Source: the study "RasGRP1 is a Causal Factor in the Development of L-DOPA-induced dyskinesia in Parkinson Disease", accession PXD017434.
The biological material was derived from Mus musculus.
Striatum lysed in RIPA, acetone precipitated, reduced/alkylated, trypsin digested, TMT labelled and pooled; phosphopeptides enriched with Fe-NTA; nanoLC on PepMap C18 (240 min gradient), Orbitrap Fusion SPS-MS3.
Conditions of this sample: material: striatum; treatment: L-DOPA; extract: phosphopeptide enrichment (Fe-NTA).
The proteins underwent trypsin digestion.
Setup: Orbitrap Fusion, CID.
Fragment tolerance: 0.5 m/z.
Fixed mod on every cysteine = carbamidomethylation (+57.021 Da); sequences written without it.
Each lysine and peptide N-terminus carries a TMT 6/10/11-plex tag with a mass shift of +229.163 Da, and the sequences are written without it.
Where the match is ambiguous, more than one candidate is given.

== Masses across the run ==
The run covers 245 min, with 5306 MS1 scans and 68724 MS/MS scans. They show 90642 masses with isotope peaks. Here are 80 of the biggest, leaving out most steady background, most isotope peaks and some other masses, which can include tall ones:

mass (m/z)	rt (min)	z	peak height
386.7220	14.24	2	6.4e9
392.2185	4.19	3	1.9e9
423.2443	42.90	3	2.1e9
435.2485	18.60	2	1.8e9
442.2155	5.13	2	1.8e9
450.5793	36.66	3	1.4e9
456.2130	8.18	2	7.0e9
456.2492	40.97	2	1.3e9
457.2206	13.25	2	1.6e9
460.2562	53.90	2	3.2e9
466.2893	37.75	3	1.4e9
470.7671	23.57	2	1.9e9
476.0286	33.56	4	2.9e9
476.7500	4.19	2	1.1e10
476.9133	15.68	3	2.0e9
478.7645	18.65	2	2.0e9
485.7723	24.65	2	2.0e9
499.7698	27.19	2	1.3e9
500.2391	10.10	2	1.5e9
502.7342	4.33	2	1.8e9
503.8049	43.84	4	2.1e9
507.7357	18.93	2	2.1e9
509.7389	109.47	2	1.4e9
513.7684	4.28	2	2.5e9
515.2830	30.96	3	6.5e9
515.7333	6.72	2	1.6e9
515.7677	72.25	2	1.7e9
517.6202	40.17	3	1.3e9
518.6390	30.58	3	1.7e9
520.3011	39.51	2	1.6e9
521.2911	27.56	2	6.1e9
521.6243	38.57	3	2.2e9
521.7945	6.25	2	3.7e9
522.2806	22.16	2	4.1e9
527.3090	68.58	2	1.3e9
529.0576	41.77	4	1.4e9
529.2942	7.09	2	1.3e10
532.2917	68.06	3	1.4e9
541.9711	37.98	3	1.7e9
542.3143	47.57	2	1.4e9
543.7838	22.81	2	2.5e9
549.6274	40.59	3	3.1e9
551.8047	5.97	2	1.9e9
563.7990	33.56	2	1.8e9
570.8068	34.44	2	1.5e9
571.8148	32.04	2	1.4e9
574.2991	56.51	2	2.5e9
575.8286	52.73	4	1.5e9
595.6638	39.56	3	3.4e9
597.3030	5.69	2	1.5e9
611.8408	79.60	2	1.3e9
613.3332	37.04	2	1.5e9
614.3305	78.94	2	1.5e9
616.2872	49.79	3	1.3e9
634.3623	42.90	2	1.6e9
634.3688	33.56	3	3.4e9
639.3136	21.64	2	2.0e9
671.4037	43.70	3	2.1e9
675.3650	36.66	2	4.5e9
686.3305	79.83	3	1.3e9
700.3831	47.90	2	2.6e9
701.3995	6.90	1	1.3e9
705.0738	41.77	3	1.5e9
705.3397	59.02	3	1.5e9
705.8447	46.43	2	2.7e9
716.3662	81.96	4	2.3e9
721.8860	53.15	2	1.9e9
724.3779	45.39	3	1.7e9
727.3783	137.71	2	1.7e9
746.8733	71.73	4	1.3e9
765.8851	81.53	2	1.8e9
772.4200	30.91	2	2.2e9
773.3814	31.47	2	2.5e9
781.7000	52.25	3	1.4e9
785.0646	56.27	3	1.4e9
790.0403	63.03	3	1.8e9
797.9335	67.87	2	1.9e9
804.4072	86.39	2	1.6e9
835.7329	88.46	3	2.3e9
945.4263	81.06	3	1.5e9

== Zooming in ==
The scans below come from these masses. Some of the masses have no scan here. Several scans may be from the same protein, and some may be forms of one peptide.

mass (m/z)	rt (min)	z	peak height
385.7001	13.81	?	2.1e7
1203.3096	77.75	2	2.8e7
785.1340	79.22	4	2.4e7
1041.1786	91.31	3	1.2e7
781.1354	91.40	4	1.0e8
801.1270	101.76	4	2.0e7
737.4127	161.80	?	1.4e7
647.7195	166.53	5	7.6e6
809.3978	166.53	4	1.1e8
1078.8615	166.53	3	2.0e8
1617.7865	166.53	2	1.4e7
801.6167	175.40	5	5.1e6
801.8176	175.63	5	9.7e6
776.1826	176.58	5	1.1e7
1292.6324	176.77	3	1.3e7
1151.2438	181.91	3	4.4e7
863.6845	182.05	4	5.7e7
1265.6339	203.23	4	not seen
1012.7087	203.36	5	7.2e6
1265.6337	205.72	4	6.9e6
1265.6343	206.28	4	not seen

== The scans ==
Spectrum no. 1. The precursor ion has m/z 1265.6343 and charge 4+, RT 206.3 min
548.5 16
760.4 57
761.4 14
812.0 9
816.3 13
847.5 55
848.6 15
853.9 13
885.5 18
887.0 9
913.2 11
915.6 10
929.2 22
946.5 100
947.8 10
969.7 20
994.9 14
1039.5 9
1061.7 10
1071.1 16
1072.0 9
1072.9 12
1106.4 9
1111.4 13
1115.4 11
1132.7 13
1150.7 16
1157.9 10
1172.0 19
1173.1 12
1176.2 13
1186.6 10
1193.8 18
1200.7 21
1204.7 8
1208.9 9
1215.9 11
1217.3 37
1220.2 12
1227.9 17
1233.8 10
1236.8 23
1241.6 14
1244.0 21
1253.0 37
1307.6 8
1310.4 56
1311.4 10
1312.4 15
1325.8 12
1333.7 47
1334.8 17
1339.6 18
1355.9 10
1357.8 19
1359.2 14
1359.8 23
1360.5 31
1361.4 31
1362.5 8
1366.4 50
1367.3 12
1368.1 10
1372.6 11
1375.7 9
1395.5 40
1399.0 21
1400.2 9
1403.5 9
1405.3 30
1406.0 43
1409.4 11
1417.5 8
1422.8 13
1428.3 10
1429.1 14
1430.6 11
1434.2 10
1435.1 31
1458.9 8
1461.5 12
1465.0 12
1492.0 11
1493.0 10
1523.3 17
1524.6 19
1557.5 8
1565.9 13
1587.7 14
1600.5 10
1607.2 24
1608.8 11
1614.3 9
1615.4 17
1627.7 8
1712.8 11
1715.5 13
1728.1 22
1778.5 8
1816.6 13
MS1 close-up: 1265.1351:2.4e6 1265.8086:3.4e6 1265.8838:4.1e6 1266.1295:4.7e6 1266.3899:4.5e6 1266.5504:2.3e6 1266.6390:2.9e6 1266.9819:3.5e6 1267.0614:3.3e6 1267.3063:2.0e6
Marked peaks: {"548.5": "y3", "760.4": "y5", "847.5": "y6", "946.5": "y7", "1132.7": "y9", "1409.4": "y24^2", "885.5": "b6", "913.2": "b12^2", "969.7": "b13^2", "1557.5": "b23^2", "1395.5": "b21-H3PO4^2", "1244.0": "y21^2 or b18^2", "1565.9": "b24-H3PO4^2 or b10-NH3", "761.4": "y5 M+1", "848.6": "y6 M+1"}
Rank 1: TQEPAEPQKDELLGFTDQSFS(+79.97)PEDAESLSVLSVVSPDTAK (medium, 65%); else TQEPAEPQKDELLGFTDQS(+79.97)FSPEDAESLSVLSVVSPDTAK (very low, 15%); else TQEPAEPQKDELLGFTDQSFSPEDAESLS(+79.97)VLSVVSPDTAK (very low, 5%); else TQEPAEPQKDELLGFTDQSFSPEDAES(+79.97)LSVLSVVSPDTAK (very low, 5%)

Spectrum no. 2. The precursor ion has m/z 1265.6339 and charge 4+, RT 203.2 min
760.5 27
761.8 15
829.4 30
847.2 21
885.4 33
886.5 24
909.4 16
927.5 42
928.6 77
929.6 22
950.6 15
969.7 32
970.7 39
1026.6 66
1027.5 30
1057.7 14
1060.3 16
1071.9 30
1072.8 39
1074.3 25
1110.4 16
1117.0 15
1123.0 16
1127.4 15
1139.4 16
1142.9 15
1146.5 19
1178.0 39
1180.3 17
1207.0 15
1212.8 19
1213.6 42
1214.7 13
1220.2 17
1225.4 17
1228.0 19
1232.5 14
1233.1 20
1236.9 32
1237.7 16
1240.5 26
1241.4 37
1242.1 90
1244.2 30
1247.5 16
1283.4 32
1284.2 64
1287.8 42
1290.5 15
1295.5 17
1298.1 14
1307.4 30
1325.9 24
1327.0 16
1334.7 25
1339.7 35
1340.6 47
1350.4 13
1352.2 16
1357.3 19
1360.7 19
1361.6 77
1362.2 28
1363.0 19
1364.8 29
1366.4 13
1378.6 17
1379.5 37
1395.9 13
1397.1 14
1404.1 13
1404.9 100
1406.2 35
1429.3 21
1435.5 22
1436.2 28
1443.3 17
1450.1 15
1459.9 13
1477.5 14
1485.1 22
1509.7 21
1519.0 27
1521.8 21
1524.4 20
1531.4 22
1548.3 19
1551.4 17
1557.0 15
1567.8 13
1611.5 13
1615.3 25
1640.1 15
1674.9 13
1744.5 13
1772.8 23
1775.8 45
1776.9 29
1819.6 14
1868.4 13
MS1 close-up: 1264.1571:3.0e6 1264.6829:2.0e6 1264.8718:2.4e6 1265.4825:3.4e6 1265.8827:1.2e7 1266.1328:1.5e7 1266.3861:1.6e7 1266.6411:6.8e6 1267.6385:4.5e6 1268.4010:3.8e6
Marked peaks: {"760.5": "y5", "927.5": "y6", "1026.6": "y7", "1212.8": "y9", "1325.9": "y10", "1244.2": "y21^2", "1287.8": "y22^2", "1459.9": "y25^2", "885.4": "b6", "969.7": "b13^2", "829.4": "y6-H3PO4", "928.6": "y7-H3PO4", "1674.9": "y29^2 or b26^2", "1241.4": "p-H3PO4^4", "929.6": "y7-H3PO4 M+1", "1027.5": "y7 M+1", "1327.0": "y10 M+1"}
Rank 1: TQEPAEPQKDELLGFTDQSFSPEDAESLSVLSVVS(+79.97)PDTAK (medium, 80%); else TQEPAEPQKDELLGFTDQSFSPEDAESLSVLSVVSPDT(+79.97)AK (very low, 5%)

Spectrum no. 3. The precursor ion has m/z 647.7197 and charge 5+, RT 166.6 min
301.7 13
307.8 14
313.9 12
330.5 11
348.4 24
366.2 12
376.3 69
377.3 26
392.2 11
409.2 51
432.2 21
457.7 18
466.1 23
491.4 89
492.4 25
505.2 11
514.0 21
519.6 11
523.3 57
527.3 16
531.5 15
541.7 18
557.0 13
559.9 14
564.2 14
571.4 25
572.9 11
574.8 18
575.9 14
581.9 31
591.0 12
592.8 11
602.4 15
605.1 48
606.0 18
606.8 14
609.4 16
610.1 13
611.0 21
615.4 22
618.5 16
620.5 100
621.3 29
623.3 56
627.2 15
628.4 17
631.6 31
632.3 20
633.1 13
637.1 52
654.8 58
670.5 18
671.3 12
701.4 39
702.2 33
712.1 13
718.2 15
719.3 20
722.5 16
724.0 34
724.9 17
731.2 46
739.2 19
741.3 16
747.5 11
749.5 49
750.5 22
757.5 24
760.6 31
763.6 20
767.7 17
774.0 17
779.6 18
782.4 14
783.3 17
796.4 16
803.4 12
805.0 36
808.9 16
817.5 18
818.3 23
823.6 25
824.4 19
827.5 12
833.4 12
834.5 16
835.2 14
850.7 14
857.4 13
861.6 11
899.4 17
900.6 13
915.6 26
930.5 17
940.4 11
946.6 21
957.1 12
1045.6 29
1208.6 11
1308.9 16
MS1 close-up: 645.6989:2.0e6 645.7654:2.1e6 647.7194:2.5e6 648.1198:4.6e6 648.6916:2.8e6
Marked peaks: {"376.3": "y1", "491.4": "y2", "620.5": "y3", "749.5": "y4", "701.4": "y10^2", "760.6": "b5", "817.5": "b6", "930.5": "b7", "1045.6": "b8", "1208.6": "b9", "602.4": "y3-H2O", "628.4": "p-H3PO4^5", "492.4": "y2 M+1", "621.3": "y3 M+1", "750.5": "y4 M+1"}
Rank 1: TEATQGLDYVPSAGTIS(+79.97)PTSSLEEDK (low, 45%); else TEATQGLDYVPSAGTISPTS(+79.97)SLEEDK (very low, 15%); else TEATQGLDYVPSAGTISPT(+79.97)SSLEEDK (very low, 10%); else TEATQGLDYVPSAGTISPTSS(+79.97)LEEDK (very low, 10%)

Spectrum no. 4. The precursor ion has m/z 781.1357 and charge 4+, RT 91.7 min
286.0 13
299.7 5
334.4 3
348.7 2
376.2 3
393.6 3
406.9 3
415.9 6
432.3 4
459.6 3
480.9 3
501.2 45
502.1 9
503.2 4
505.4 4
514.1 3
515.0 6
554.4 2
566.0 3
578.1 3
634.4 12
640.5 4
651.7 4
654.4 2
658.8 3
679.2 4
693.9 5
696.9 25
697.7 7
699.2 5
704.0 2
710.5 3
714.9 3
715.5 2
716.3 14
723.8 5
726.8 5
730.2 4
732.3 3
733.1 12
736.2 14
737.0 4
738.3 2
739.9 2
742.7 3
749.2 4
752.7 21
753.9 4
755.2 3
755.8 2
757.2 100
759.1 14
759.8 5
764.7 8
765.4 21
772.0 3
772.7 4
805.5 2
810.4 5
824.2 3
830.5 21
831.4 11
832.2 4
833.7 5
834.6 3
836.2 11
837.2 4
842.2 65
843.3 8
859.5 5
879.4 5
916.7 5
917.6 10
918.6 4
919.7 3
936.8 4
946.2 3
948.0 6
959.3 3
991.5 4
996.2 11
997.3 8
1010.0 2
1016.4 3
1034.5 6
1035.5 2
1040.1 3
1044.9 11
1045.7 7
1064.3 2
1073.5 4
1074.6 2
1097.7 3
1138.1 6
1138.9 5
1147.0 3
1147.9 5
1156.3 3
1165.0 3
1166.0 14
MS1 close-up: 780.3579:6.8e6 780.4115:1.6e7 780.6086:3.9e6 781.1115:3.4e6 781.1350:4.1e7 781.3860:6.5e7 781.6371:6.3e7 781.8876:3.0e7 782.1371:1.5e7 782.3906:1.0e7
Marked peaks: {"505.4": "y2", "634.4": "y3", "830.5": "y5", "917.6": "y6", "996.2": "y16^2", "1044.9": "y17^2", "696.9": "y17^3", "842.2": "y22^3", "432.3": "b2", "1034.5": "b8", "715.5": "y4-H2O", "501.2": "b3-H3PO4", "1097.7": "b20-H3PO4^2", "765.4": "a5", "502.1": "b3-H3PO4 M+1", "831.4": "y5 M+1", "918.6": "y6 M+1", "1035.5": "b8 M+1"}
Rank 1: MAS(+79.97)PPPSGPPSAAHTPFHQSPVEEK (fairly high, 95%)

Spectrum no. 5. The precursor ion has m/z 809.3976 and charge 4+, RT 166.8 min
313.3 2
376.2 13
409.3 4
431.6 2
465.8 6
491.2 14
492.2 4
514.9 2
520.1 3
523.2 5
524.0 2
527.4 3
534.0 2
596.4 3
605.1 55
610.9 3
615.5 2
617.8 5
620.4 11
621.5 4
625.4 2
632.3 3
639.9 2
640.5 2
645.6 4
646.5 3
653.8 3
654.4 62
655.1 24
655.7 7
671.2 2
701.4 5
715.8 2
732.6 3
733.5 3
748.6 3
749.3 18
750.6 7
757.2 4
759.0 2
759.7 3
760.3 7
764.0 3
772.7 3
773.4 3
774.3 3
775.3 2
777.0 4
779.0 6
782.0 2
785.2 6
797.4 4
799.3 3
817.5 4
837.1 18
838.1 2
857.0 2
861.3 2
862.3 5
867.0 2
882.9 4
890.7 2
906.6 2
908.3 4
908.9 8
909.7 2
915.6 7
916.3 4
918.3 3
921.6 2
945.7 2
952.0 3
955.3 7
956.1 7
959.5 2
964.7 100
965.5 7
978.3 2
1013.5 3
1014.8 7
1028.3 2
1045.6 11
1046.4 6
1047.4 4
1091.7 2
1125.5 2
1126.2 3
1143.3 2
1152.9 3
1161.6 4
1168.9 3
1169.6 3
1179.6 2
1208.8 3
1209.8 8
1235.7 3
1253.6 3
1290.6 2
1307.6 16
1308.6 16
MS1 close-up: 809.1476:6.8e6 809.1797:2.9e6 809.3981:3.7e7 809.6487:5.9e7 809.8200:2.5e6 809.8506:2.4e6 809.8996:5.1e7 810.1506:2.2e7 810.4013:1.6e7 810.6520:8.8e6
Marked peaks: {"376.2": "y1", "491.2": "y2", "620.4": "y3", "749.3": "y4", "837.1": "y13^2", "964.7": "y16^2", "1209.8": "y20^2", "632.3": "b4", "760.3": "b5", "1045.6": "b8", "605.1": "b9^2", "1307.6": "b10", "654.4": "b10^2", "1290.6": "b10-NH3", "952.0": "b17-H3PO4^2", "908.9": "b16-H2O^2 or b16-NH3^2", "492.2": "y2 M+1", "621.5": "y3 M+1", "1308.6": "b10 M+1"}
Rank 1: TEATQGLDYVPSAGTIS(+79.97)PTSSLEEDK (fairly high, 90%); else TEATQGLDYVPSAGT(+79.97)ISPTSSLEEDK (very low, 5%)

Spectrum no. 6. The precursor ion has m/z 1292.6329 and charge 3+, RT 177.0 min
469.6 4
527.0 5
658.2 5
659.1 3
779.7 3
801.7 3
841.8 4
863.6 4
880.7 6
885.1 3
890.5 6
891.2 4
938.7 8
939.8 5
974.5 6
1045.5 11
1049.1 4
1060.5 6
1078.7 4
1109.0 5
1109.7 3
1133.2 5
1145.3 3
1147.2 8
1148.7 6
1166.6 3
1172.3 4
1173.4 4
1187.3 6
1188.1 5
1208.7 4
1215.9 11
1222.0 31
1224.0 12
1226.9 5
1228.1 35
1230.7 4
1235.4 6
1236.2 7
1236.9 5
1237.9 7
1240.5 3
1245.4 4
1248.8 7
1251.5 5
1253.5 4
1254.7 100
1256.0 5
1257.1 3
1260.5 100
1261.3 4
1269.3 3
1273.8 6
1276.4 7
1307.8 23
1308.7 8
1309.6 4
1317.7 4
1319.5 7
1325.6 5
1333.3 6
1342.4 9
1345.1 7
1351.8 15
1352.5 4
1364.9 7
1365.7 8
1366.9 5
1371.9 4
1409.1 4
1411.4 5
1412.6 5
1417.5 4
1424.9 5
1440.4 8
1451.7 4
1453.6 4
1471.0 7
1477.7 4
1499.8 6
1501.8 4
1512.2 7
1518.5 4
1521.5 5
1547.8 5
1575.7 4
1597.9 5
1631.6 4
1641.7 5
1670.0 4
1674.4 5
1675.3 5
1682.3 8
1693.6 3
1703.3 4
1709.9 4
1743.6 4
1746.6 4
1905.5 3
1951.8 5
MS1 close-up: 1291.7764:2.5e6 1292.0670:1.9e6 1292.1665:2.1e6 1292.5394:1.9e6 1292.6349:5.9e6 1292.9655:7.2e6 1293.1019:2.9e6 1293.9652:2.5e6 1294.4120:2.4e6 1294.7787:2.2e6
Marked peaks: {"1597.9": "y10", "1078.7": "y14^2", "1045.5": "b8", "1208.7": "b9", "1307.8": "b10", "1424.9": "y22-H3PO4^2", "1308.7": "b10 M+1"}
Rank 1: TEATQGLDYVPSAGTIS(+79.97)PT(+79.97)SSLEEDKGFK (very low, 35%); else TEATQGLDYVPSAGTIS(+79.97)PTSS(+79.97)LEEDKGFK (very low, 15%); else TEATQGLDYVPSAGTIS(+79.97)PTS(+79.97)SLEEDKGFK (very low, 10%); else TEATQGLDYVPS(+79.97)AGTIS(+79.97)PTSSLEEDKGFK (very low, 5%)

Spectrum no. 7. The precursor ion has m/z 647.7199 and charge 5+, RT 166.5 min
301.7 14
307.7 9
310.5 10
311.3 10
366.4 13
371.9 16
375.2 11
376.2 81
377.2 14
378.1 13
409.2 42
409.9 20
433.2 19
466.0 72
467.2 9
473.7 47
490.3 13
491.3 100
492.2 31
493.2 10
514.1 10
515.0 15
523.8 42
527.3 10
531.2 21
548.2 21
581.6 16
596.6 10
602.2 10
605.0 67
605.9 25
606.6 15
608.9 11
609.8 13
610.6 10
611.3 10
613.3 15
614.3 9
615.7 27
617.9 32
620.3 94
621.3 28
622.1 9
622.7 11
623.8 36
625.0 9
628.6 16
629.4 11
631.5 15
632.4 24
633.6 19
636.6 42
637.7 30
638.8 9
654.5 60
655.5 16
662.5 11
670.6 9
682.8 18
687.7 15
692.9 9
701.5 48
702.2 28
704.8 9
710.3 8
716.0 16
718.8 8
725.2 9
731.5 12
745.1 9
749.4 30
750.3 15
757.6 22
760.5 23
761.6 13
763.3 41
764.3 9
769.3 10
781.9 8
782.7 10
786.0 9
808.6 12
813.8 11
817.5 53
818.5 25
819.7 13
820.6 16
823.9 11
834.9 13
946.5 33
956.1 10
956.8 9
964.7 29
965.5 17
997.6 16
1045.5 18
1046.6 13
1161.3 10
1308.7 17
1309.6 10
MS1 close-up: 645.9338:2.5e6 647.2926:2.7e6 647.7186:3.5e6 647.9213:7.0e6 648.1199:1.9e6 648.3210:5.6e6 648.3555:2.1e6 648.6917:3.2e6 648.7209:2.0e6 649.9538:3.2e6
The same neutral mass as scan 5, at another charge and at about the same time. Recurring here: that scan's b5, b8, b10^2, y1, y2, y3, y4 and y16^2.
Marked peaks: {"376.2": "y1", "491.3": "y2", "620.3": "y3", "749.4": "y4", "617.9": "y9^2", "701.5": "y10^2", "964.7": "y16^2", "531.2": "b3", "632.4": "b4", "760.5": "b5", "817.5": "b6", "409.2": "b6^2", "1045.5": "b8", "654.5": "b10^2", "781.9": "b13^2", "377.2": "y1 M+1", "492.2": "y2 M+1", "621.3": "y3 M+1", "750.3": "y4 M+1", "761.6": "b5 M+1", "818.5": "b6 M+1", "1046.6": "b8 M+1"}
Rank 1: TEATQGLDYVPSAGTIS(+79.97)PTSSLEEDK (medium, 75%); else TEATQGLDYVPSAGTISPTSS(+79.97)LEEDK (very low, 5%); else TEATQGLDYVPSAGTISPTS(+79.97)SLEEDK (very low, 5%); else TEATQGLDYVPSAGT(+79.97)ISPTSSLEEDK (very low, 5%)

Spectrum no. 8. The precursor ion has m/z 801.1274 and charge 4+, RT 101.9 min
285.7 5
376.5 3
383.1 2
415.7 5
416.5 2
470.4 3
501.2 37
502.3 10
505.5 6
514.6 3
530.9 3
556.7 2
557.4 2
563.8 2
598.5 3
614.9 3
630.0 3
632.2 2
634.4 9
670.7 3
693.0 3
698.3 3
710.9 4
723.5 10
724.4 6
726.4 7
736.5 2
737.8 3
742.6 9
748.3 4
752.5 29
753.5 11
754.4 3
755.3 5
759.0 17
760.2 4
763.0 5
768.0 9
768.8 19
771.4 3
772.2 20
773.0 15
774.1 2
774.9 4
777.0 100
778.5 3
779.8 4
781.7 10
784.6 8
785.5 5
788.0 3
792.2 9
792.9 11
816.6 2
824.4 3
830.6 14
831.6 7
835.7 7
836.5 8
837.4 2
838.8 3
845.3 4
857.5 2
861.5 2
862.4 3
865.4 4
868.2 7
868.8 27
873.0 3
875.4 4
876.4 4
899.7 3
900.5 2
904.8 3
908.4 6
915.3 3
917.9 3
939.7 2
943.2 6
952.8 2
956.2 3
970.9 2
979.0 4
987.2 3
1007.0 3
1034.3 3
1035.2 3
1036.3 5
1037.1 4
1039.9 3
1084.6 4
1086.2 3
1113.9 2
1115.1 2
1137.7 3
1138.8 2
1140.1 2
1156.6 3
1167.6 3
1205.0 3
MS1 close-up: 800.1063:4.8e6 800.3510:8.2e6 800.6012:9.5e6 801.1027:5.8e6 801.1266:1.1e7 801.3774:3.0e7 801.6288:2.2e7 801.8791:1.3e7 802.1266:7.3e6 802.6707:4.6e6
Relative to scan 4, this peptide measures about 79.97 Da heavier. Shared peaks include that scan's y3 and y5. Moved by the same mass, divided by the ion's charge: that scan's y17^3 to 723.5, y22^3 to 868.8.
Marked peaks: {"634.4": "y3", "830.6": "y5", "723.5": "y17^3", "742.6": "y18^3", "836.5": "y21^3", "868.8": "y22^3", "501.2": "b3-H3PO4", "1137.7": "b20-H3PO4^2", "759.0": "b20-H3PO4^3", "777.0": "p-H3PO4^4", "502.3": "b3-H3PO4 M+1", "831.6": "y5 M+1"}
Rank 1: MAS(+79.97)PPPSGPPSAAHTPFHQS(+79.97)PVEEK (low, 60%); else MAS(+79.97)PPPSGPPSAAHT(+79.97)PFHQSPVEEK (very low, 35%)

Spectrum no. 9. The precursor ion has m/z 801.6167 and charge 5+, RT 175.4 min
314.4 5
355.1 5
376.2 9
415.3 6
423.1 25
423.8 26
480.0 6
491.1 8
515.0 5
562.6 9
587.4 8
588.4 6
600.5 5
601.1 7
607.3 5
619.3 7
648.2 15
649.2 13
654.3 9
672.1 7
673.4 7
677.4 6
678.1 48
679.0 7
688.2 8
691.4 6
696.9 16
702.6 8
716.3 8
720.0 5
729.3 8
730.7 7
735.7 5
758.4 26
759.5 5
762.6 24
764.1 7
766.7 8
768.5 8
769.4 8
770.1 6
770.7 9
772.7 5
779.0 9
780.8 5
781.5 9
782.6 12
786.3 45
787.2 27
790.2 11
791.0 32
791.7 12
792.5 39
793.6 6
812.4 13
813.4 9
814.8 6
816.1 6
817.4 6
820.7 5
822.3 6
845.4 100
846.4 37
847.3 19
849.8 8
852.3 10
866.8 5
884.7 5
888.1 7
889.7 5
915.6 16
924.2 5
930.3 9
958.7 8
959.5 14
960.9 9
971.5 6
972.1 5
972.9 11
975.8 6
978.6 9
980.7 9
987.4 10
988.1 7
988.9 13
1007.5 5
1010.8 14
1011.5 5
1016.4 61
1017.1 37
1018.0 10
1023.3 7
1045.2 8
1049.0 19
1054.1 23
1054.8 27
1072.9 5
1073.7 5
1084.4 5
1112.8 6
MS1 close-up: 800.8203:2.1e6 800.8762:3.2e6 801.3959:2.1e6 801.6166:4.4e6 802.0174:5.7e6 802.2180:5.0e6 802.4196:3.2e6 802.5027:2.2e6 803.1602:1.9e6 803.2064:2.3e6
Marked peaks: {"376.2": "y1", "619.3": "y3", "845.4": "y5", "958.7": "y6", "987.4": "y16^2", "782.6": "b5", "980.7": "b16^2", "1016.4": "b17^2", "846.4": "y5 M+1"}
Rank 1: VPLSRSPQAQDTLGS(+79.97)LAGGQTGCTIQLLPEQDK (low, 40%); else VPLSRSPQAQDTLGSLAGGQTGCT(+79.97)IQLLPEQDK (very low, 15%); else VPLSRSPQAQDTLGSLAGGQT(+79.97)GCTIQLLPEQDK (very low, 10%); else VPLSRS(+79.97)PQAQDTLGSLAGGQTGCTIQLLPEQDK (very low, 10%)

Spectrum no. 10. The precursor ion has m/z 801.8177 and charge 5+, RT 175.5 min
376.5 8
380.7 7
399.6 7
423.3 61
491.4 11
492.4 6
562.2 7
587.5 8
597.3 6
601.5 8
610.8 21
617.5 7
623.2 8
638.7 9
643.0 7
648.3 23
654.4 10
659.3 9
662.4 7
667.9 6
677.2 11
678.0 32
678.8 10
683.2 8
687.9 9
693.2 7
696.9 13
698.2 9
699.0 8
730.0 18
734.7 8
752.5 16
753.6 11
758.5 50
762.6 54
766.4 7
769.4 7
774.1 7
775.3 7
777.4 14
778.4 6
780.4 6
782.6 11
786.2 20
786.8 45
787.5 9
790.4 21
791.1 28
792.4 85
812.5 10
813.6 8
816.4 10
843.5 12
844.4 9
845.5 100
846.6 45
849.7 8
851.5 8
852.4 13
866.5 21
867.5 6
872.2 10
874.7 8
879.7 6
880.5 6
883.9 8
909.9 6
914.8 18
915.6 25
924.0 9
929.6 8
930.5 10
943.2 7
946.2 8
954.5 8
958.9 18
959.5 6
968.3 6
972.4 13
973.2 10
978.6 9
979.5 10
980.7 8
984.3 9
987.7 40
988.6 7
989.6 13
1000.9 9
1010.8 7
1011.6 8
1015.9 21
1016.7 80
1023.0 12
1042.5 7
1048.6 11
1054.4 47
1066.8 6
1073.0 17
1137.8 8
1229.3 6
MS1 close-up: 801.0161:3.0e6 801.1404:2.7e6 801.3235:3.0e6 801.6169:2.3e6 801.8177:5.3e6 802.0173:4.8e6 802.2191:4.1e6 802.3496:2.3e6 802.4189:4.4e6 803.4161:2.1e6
Marked peaks: {"376.5": "y1", "491.4": "y2", "845.5": "y5", "423.3": "y5^2", "787.5": "y11^2", "987.7": "y16^2", "1023.0": "y17^2", "782.6": "b5", "924.0": "b15^2", "1015.9": "b17^2", "1073.0": "b19^2", "851.5": "b6-H3PO4", "846.6": "y5 M+1"}
Rank 1: VPLSRS(+79.97)PQAQDTLGSLAGGQTGCTIQLLPEQDK picked at isotope +1 (low, 60%); else VPLS(+79.97)RSPQAQDTLGSLAGGQTGCTIQLLPEQDK picked at isotope +1 (very low, 10%); else VPLSRSPQAQDTLGS(+79.97)LAGGQTGCTIQLLPEQDK picked at isotope +1 (very low, 10%); else VPLSRSPQAQDT(+79.97)LGSLAGGQTGCTIQLLPEQDK picked at isotope +1 (very low, 10%)

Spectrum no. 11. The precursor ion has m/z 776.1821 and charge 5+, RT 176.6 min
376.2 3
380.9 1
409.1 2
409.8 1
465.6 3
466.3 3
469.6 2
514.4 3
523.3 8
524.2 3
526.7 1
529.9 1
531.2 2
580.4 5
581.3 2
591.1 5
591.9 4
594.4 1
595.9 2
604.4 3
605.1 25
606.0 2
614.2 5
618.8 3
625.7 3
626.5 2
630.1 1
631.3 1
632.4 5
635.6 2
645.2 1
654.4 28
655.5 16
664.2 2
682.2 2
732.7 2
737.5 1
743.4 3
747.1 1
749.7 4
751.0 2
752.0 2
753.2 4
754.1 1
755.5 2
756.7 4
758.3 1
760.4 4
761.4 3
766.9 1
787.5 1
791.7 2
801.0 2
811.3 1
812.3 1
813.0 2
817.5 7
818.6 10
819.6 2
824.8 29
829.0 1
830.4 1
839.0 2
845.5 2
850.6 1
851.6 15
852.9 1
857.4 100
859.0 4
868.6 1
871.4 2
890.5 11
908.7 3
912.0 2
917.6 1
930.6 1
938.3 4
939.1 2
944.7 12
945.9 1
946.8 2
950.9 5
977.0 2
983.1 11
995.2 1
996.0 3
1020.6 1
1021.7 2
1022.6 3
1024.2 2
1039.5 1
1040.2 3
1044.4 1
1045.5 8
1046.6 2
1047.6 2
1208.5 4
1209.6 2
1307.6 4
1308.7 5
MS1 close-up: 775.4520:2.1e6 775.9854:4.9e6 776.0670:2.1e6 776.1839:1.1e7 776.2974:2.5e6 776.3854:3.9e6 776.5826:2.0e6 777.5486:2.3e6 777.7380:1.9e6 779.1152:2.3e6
Marked peaks: {"376.2": "y1", "523.3": "y2", "580.4": "y3", "857.4": "y19^3", "944.7": "y21^3", "983.1": "y22^3", "632.4": "b4", "760.4": "b5", "817.5": "b6", "1045.5": "b8", "605.1": "b9^2", "1307.6": "b10", "654.4": "b10^2", "743.4": "b5-NH3", "824.8": "y18^3 or y19-H3PO4^3", "524.2": "y2 M+1", "581.3": "y3 M+1", "1046.6": "b8 M+1"}
Rank 1: TEATQGLDYVPSAGTIS(+79.97)PTSS(+79.97)LEEDKGFK picked at isotope +1 (very low, 25%); else TEATQGLDYVPSAGTIS(+79.97)PTS(+79.97)SLEEDKGFK picked at isotope +1 (very low, 25%); else TEATQGLDYVPS(+79.97)AGTIS(+79.97)PTSSLEEDKGFK picked at isotope +1 (very low, 10%); else TEATQGLDYVPSAGTIS(+79.97)PT(+79.97)SSLEEDKGFK picked at isotope +1 (very low, 10%)

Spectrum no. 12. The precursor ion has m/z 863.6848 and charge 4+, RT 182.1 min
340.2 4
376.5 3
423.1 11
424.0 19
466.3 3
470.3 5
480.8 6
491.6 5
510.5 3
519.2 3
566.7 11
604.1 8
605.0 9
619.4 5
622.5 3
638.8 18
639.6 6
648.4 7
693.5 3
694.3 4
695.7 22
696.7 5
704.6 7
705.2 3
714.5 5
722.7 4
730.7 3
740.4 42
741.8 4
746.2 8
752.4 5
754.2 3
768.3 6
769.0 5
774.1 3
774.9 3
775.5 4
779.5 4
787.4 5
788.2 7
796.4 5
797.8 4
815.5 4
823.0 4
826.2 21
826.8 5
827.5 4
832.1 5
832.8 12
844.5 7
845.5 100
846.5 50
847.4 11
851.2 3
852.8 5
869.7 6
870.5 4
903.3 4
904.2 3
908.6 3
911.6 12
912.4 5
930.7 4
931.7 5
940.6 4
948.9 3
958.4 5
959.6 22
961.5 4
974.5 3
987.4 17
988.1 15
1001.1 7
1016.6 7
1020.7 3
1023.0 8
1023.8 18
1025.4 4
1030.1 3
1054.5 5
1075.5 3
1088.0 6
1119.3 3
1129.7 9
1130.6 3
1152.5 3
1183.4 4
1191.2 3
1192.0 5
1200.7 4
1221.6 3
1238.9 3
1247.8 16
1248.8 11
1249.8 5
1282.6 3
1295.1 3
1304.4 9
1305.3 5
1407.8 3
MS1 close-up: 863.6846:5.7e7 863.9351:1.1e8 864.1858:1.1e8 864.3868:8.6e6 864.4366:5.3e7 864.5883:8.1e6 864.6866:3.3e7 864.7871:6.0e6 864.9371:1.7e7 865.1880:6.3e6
Marked peaks: {"619.4": "y3", "845.5": "y5", "423.1": "y5^2", "987.4": "y16^2", "1023.0": "y17^2", "1407.8": "b11", "740.4": "b12^2", "911.6": "b16^2", "1247.8": "b22^2", "1304.4": "b23^2", "846.5": "y5 M+1"}
Rank 1: S(+79.97)PQAQDTLGSLAGGQTGCTIQLLPEQDK (medium, 80%); else SPQAQDT(+79.97)LGSLAGGQTGCTIQLLPEQDK (very low, 5%)

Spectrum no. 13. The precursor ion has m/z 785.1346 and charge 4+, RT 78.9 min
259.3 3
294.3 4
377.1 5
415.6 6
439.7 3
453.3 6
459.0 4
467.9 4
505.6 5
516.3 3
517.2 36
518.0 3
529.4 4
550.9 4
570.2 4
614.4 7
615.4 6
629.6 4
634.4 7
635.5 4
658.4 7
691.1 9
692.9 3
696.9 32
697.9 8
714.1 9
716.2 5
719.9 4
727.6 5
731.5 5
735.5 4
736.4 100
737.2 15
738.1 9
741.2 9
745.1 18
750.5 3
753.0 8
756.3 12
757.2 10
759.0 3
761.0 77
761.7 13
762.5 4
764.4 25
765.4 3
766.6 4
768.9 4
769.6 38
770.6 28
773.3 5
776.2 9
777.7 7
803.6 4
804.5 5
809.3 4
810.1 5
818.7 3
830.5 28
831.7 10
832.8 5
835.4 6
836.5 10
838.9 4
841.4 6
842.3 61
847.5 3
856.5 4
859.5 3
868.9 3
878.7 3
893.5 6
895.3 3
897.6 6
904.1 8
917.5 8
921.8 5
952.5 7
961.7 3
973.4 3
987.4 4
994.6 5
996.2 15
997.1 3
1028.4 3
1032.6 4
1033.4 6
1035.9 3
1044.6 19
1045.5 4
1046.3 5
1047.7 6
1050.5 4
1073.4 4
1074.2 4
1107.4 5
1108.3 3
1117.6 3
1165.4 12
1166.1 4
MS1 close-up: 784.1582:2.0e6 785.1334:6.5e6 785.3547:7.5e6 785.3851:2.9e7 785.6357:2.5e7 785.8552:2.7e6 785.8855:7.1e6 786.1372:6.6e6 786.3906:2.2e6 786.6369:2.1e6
Compared with scan 4, this peptide measures about 16.00 Da heavier. Shared peaks include that scan's y3, y5, y6, y16^2, y17^2, y17^3 and y22^3. Shifted by that mass: that scan's b8 to 1050.5.
Marked peaks: {"634.4": "y3", "830.5": "y5", "917.5": "y6", "714.1": "y10^2", "996.2": "y16^2", "1044.6": "y17^2", "696.9": "y17^3", "745.1": "y19^3", "1165.4": "y20^2", "842.3": "y22^3", "809.3": "b5", "1050.5": "b8", "741.2": "b19^3", "517.2": "b3-H3PO4", "614.4": "b4-H3PO4", "952.5": "b8-H3PO4", "764.4": "y11^2 or b20-H2O^3", "761.0": "p-H3PO4^4", "831.7": "y5 M+1"}
Rank 1: M(+15.99)AS(+79.97)PPPSGPPSAAHTPFHQSPVEEK (high, 98%)

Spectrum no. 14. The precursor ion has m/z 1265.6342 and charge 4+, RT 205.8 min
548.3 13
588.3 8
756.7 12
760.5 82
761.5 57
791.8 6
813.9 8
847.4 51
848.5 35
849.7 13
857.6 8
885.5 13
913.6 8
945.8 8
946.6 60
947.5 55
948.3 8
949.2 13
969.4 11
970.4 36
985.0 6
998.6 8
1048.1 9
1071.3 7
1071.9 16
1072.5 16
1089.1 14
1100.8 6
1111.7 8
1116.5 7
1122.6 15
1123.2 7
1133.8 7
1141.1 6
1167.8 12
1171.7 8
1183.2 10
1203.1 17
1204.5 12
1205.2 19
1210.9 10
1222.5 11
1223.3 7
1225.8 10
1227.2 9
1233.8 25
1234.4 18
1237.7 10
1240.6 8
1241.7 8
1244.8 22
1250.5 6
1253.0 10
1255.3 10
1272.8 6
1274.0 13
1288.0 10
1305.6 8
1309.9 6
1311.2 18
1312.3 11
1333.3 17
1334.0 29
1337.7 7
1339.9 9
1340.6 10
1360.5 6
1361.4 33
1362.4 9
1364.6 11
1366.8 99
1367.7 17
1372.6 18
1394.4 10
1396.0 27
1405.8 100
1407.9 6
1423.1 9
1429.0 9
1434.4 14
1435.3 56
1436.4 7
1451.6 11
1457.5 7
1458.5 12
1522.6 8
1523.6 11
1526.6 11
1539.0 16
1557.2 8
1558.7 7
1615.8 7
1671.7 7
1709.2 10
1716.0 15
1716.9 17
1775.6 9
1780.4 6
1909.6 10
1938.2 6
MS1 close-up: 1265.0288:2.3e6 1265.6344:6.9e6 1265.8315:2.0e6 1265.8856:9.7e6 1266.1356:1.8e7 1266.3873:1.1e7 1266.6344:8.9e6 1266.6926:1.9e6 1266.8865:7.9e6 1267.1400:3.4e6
Marked peaks: {"548.3": "y3", "760.5": "y5", "847.4": "y6", "946.6": "y7", "1288.0": "y22^2", "588.3": "b3", "885.5": "b6", "1938.2": "b13", "1071.9": "b15^2", "1557.2": "b23^2", "1435.3": "b21-H2O^2 or y35^3", "848.5": "y6 M+1"}
Rank 1: TQEPAEPQKDELLGFTDQSFS(+79.97)PEDAESLSVLSVVSPDTAK (low, 60%); else TQEPAEPQKDELLGFTDQS(+79.97)FSPEDAESLSVLSVVSPDTAK (very low, 10%); else TQEPAEPQKDELLGFTDQSFSPEDAES(+79.97)LSVLSVVSPDTAK (very low, 5%)

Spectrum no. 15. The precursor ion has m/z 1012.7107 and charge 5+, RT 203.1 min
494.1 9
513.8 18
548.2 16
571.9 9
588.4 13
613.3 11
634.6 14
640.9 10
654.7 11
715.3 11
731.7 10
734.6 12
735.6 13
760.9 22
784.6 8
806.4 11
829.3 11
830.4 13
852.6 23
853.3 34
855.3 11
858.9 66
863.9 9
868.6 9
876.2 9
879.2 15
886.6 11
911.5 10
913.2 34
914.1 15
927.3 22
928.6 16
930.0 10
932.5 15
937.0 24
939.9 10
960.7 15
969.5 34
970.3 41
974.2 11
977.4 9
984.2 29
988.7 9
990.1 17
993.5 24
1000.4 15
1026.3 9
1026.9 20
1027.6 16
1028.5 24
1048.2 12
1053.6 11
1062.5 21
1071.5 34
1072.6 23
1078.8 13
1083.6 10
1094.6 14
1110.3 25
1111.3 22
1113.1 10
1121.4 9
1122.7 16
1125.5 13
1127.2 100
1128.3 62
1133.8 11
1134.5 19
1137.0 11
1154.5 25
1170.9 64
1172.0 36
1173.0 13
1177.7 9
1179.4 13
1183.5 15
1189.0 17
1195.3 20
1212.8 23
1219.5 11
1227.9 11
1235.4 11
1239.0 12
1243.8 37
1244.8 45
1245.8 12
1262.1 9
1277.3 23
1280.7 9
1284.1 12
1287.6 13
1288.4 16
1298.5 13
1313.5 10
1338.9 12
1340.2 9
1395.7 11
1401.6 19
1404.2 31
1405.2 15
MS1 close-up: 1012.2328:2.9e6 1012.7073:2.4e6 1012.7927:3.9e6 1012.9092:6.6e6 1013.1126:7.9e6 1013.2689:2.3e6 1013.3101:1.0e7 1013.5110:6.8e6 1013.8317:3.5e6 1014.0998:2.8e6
Marked peaks: {"1125.5": "y8", "1212.8": "y9", "1127.2": "y19^2", "1170.9": "y20^2", "588.4": "b3", "913.2": "b12^2", "969.5": "b13^2", "1071.5": "b15^2", "1243.8": "b18^2", "1404.2": "b21^2", "928.6": "y7-H3PO4", "1227.9": "y10-H3PO4", "993.5": "p-H3PO4^5"}
Rank 1: TQEPAEPQKDELLGFTDQSFSPEDAESLSVLSVVS(+79.97)PDTAK (fairly high, 90%)

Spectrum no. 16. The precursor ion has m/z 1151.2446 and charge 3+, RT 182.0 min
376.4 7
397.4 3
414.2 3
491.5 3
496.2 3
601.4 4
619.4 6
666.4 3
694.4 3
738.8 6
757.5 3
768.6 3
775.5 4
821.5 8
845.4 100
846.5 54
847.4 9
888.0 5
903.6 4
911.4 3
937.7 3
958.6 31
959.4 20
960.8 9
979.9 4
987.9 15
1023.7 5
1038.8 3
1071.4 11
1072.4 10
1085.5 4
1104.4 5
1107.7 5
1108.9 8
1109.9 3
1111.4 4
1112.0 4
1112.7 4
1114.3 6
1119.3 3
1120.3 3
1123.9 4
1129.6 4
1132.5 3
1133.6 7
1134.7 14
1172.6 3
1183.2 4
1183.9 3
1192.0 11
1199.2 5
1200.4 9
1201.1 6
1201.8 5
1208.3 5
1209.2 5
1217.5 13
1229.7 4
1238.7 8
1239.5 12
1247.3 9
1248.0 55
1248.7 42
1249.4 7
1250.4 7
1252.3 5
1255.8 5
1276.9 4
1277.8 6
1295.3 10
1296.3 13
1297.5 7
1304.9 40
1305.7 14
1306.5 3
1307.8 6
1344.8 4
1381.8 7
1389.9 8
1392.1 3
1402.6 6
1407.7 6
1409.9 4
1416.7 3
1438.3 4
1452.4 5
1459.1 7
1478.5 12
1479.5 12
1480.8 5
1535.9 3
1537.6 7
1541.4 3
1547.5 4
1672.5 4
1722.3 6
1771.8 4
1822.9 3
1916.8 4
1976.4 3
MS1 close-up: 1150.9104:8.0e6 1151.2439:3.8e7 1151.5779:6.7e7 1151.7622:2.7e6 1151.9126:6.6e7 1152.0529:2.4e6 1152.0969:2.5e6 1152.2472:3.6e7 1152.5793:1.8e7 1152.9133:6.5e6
Marked peaks: {"376.4": "y1", "619.4": "y3", "845.4": "y5", "958.6": "y6", "1071.4": "y7", "1916.8": "y15", "987.9": "y16^2", "1208.3": "y21^2", "1479.5": "y26^2", "1407.7": "b11", "1478.5": "b12", "911.4": "b16^2", "1248.0": "b22^2", "1132.5": "b8-H2O", "1238.7": "b22-H2O^2", "1295.3": "b23-H2O^2", "846.5": "y5 M+1", "959.4": "y6 M+1"}
Rank 1: S(+79.97)PQAQDTLGSLAGGQTGCTIQLLPEQDK (medium, 70%); else SPQAQDT(+79.97)LGSLAGGQTGCTIQLLPEQDK (very low, 25%)

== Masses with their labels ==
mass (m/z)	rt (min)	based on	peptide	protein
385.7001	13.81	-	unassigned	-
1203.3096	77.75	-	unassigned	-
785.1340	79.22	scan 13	M(+15.99)AS(+79.97)PPPSGPPSAAHTPFHQSPVEEK	Map1a
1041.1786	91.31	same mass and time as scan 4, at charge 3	MAS(+79.97)PPPSGPPSAAHTPFHQSPVEEK	Map1a
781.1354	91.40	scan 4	MAS(+79.97)PPPSGPPSAAHTPFHQSPVEEK	Map1a
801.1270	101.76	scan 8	MAS(+79.97)PPPSGPPSAAHTPFHQS(+79.97)PVEEK (site uncertain)	Map1a
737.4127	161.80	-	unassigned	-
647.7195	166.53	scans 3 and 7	TEATQGLDYVPSAGTIS(+79.97)PTSSLEEDK (site uncertain)	Map1a
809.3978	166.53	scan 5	TEATQGLDYVPSAGTIS(+79.97)PTSSLEEDK (site uncertain)	Map1a
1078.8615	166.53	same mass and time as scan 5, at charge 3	TEATQGLDYVPSAGTIS(+79.97)PTSSLEEDK (site uncertain)	Map1a
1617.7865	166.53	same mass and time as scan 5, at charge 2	TEATQGLDYVPSAGTIS(+79.97)PTSSLEEDK (site uncertain)	Map1a
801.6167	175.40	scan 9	VPLSRSPQAQDTLGS(+79.97)LAGGQTGCTIQLLPEQDK (only a guess)	Map1a, if the peptide is right
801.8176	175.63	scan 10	VPLSRS(+79.97)PQAQDTLGSLAGGQTGCTIQLLPEQDK picked at isotope +1 (site uncertain)	Map1a
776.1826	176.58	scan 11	TEATQGLDYVPSAGTIS(+79.97)PTSS(+79.97)LEEDKGFK picked at isotope +1 (only a guess)	Map1a, if the peptide is right
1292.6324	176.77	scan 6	TEATQGLDYVPSAGTIS(+79.97)PT(+79.97)SSLEEDKGFK (only a guess)	Map1a, if the peptide is right
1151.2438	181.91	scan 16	S(+79.97)PQAQDTLGSLAGGQTGCTIQLLPEQDK (site uncertain)	Map1a
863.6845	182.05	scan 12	S(+79.97)PQAQDTLGSLAGGQTGCTIQLLPEQDK (site uncertain)	Map1a
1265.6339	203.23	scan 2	TQEPAEPQKDELLGFTDQSFSPEDAESLSVLSVVS(+79.97)PDTAK (site uncertain)	Map1a
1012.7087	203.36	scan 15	TQEPAEPQKDELLGFTDQSFSPEDAESLSVLSVVS(+79.97)PDTAK	Map1a
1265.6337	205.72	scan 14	TQEPAEPQKDELLGFTDQSFS(+79.97)PEDAESLSVLSVVSPDTAK (uncertain)	Map1a, if the peptide is right
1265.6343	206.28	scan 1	TQEPAEPQKDELLGFTDQSFS(+79.97)PEDAESLSVLSVVSPDTAK (site uncertain)	Map1a

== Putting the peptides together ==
- Scans 1, 2, 3, 4, 5, 7, 8, 10, 12, 13, 15 and 16: 5 peptides of Microtubule-associated protein 1A (Map1a, Q9QYR6). These scans cover residues 879-904, 989-1013, 1057-1089 and 1113-1152 of its 2776 residues. Scans 6, 9, 11 and 14 may belong here too.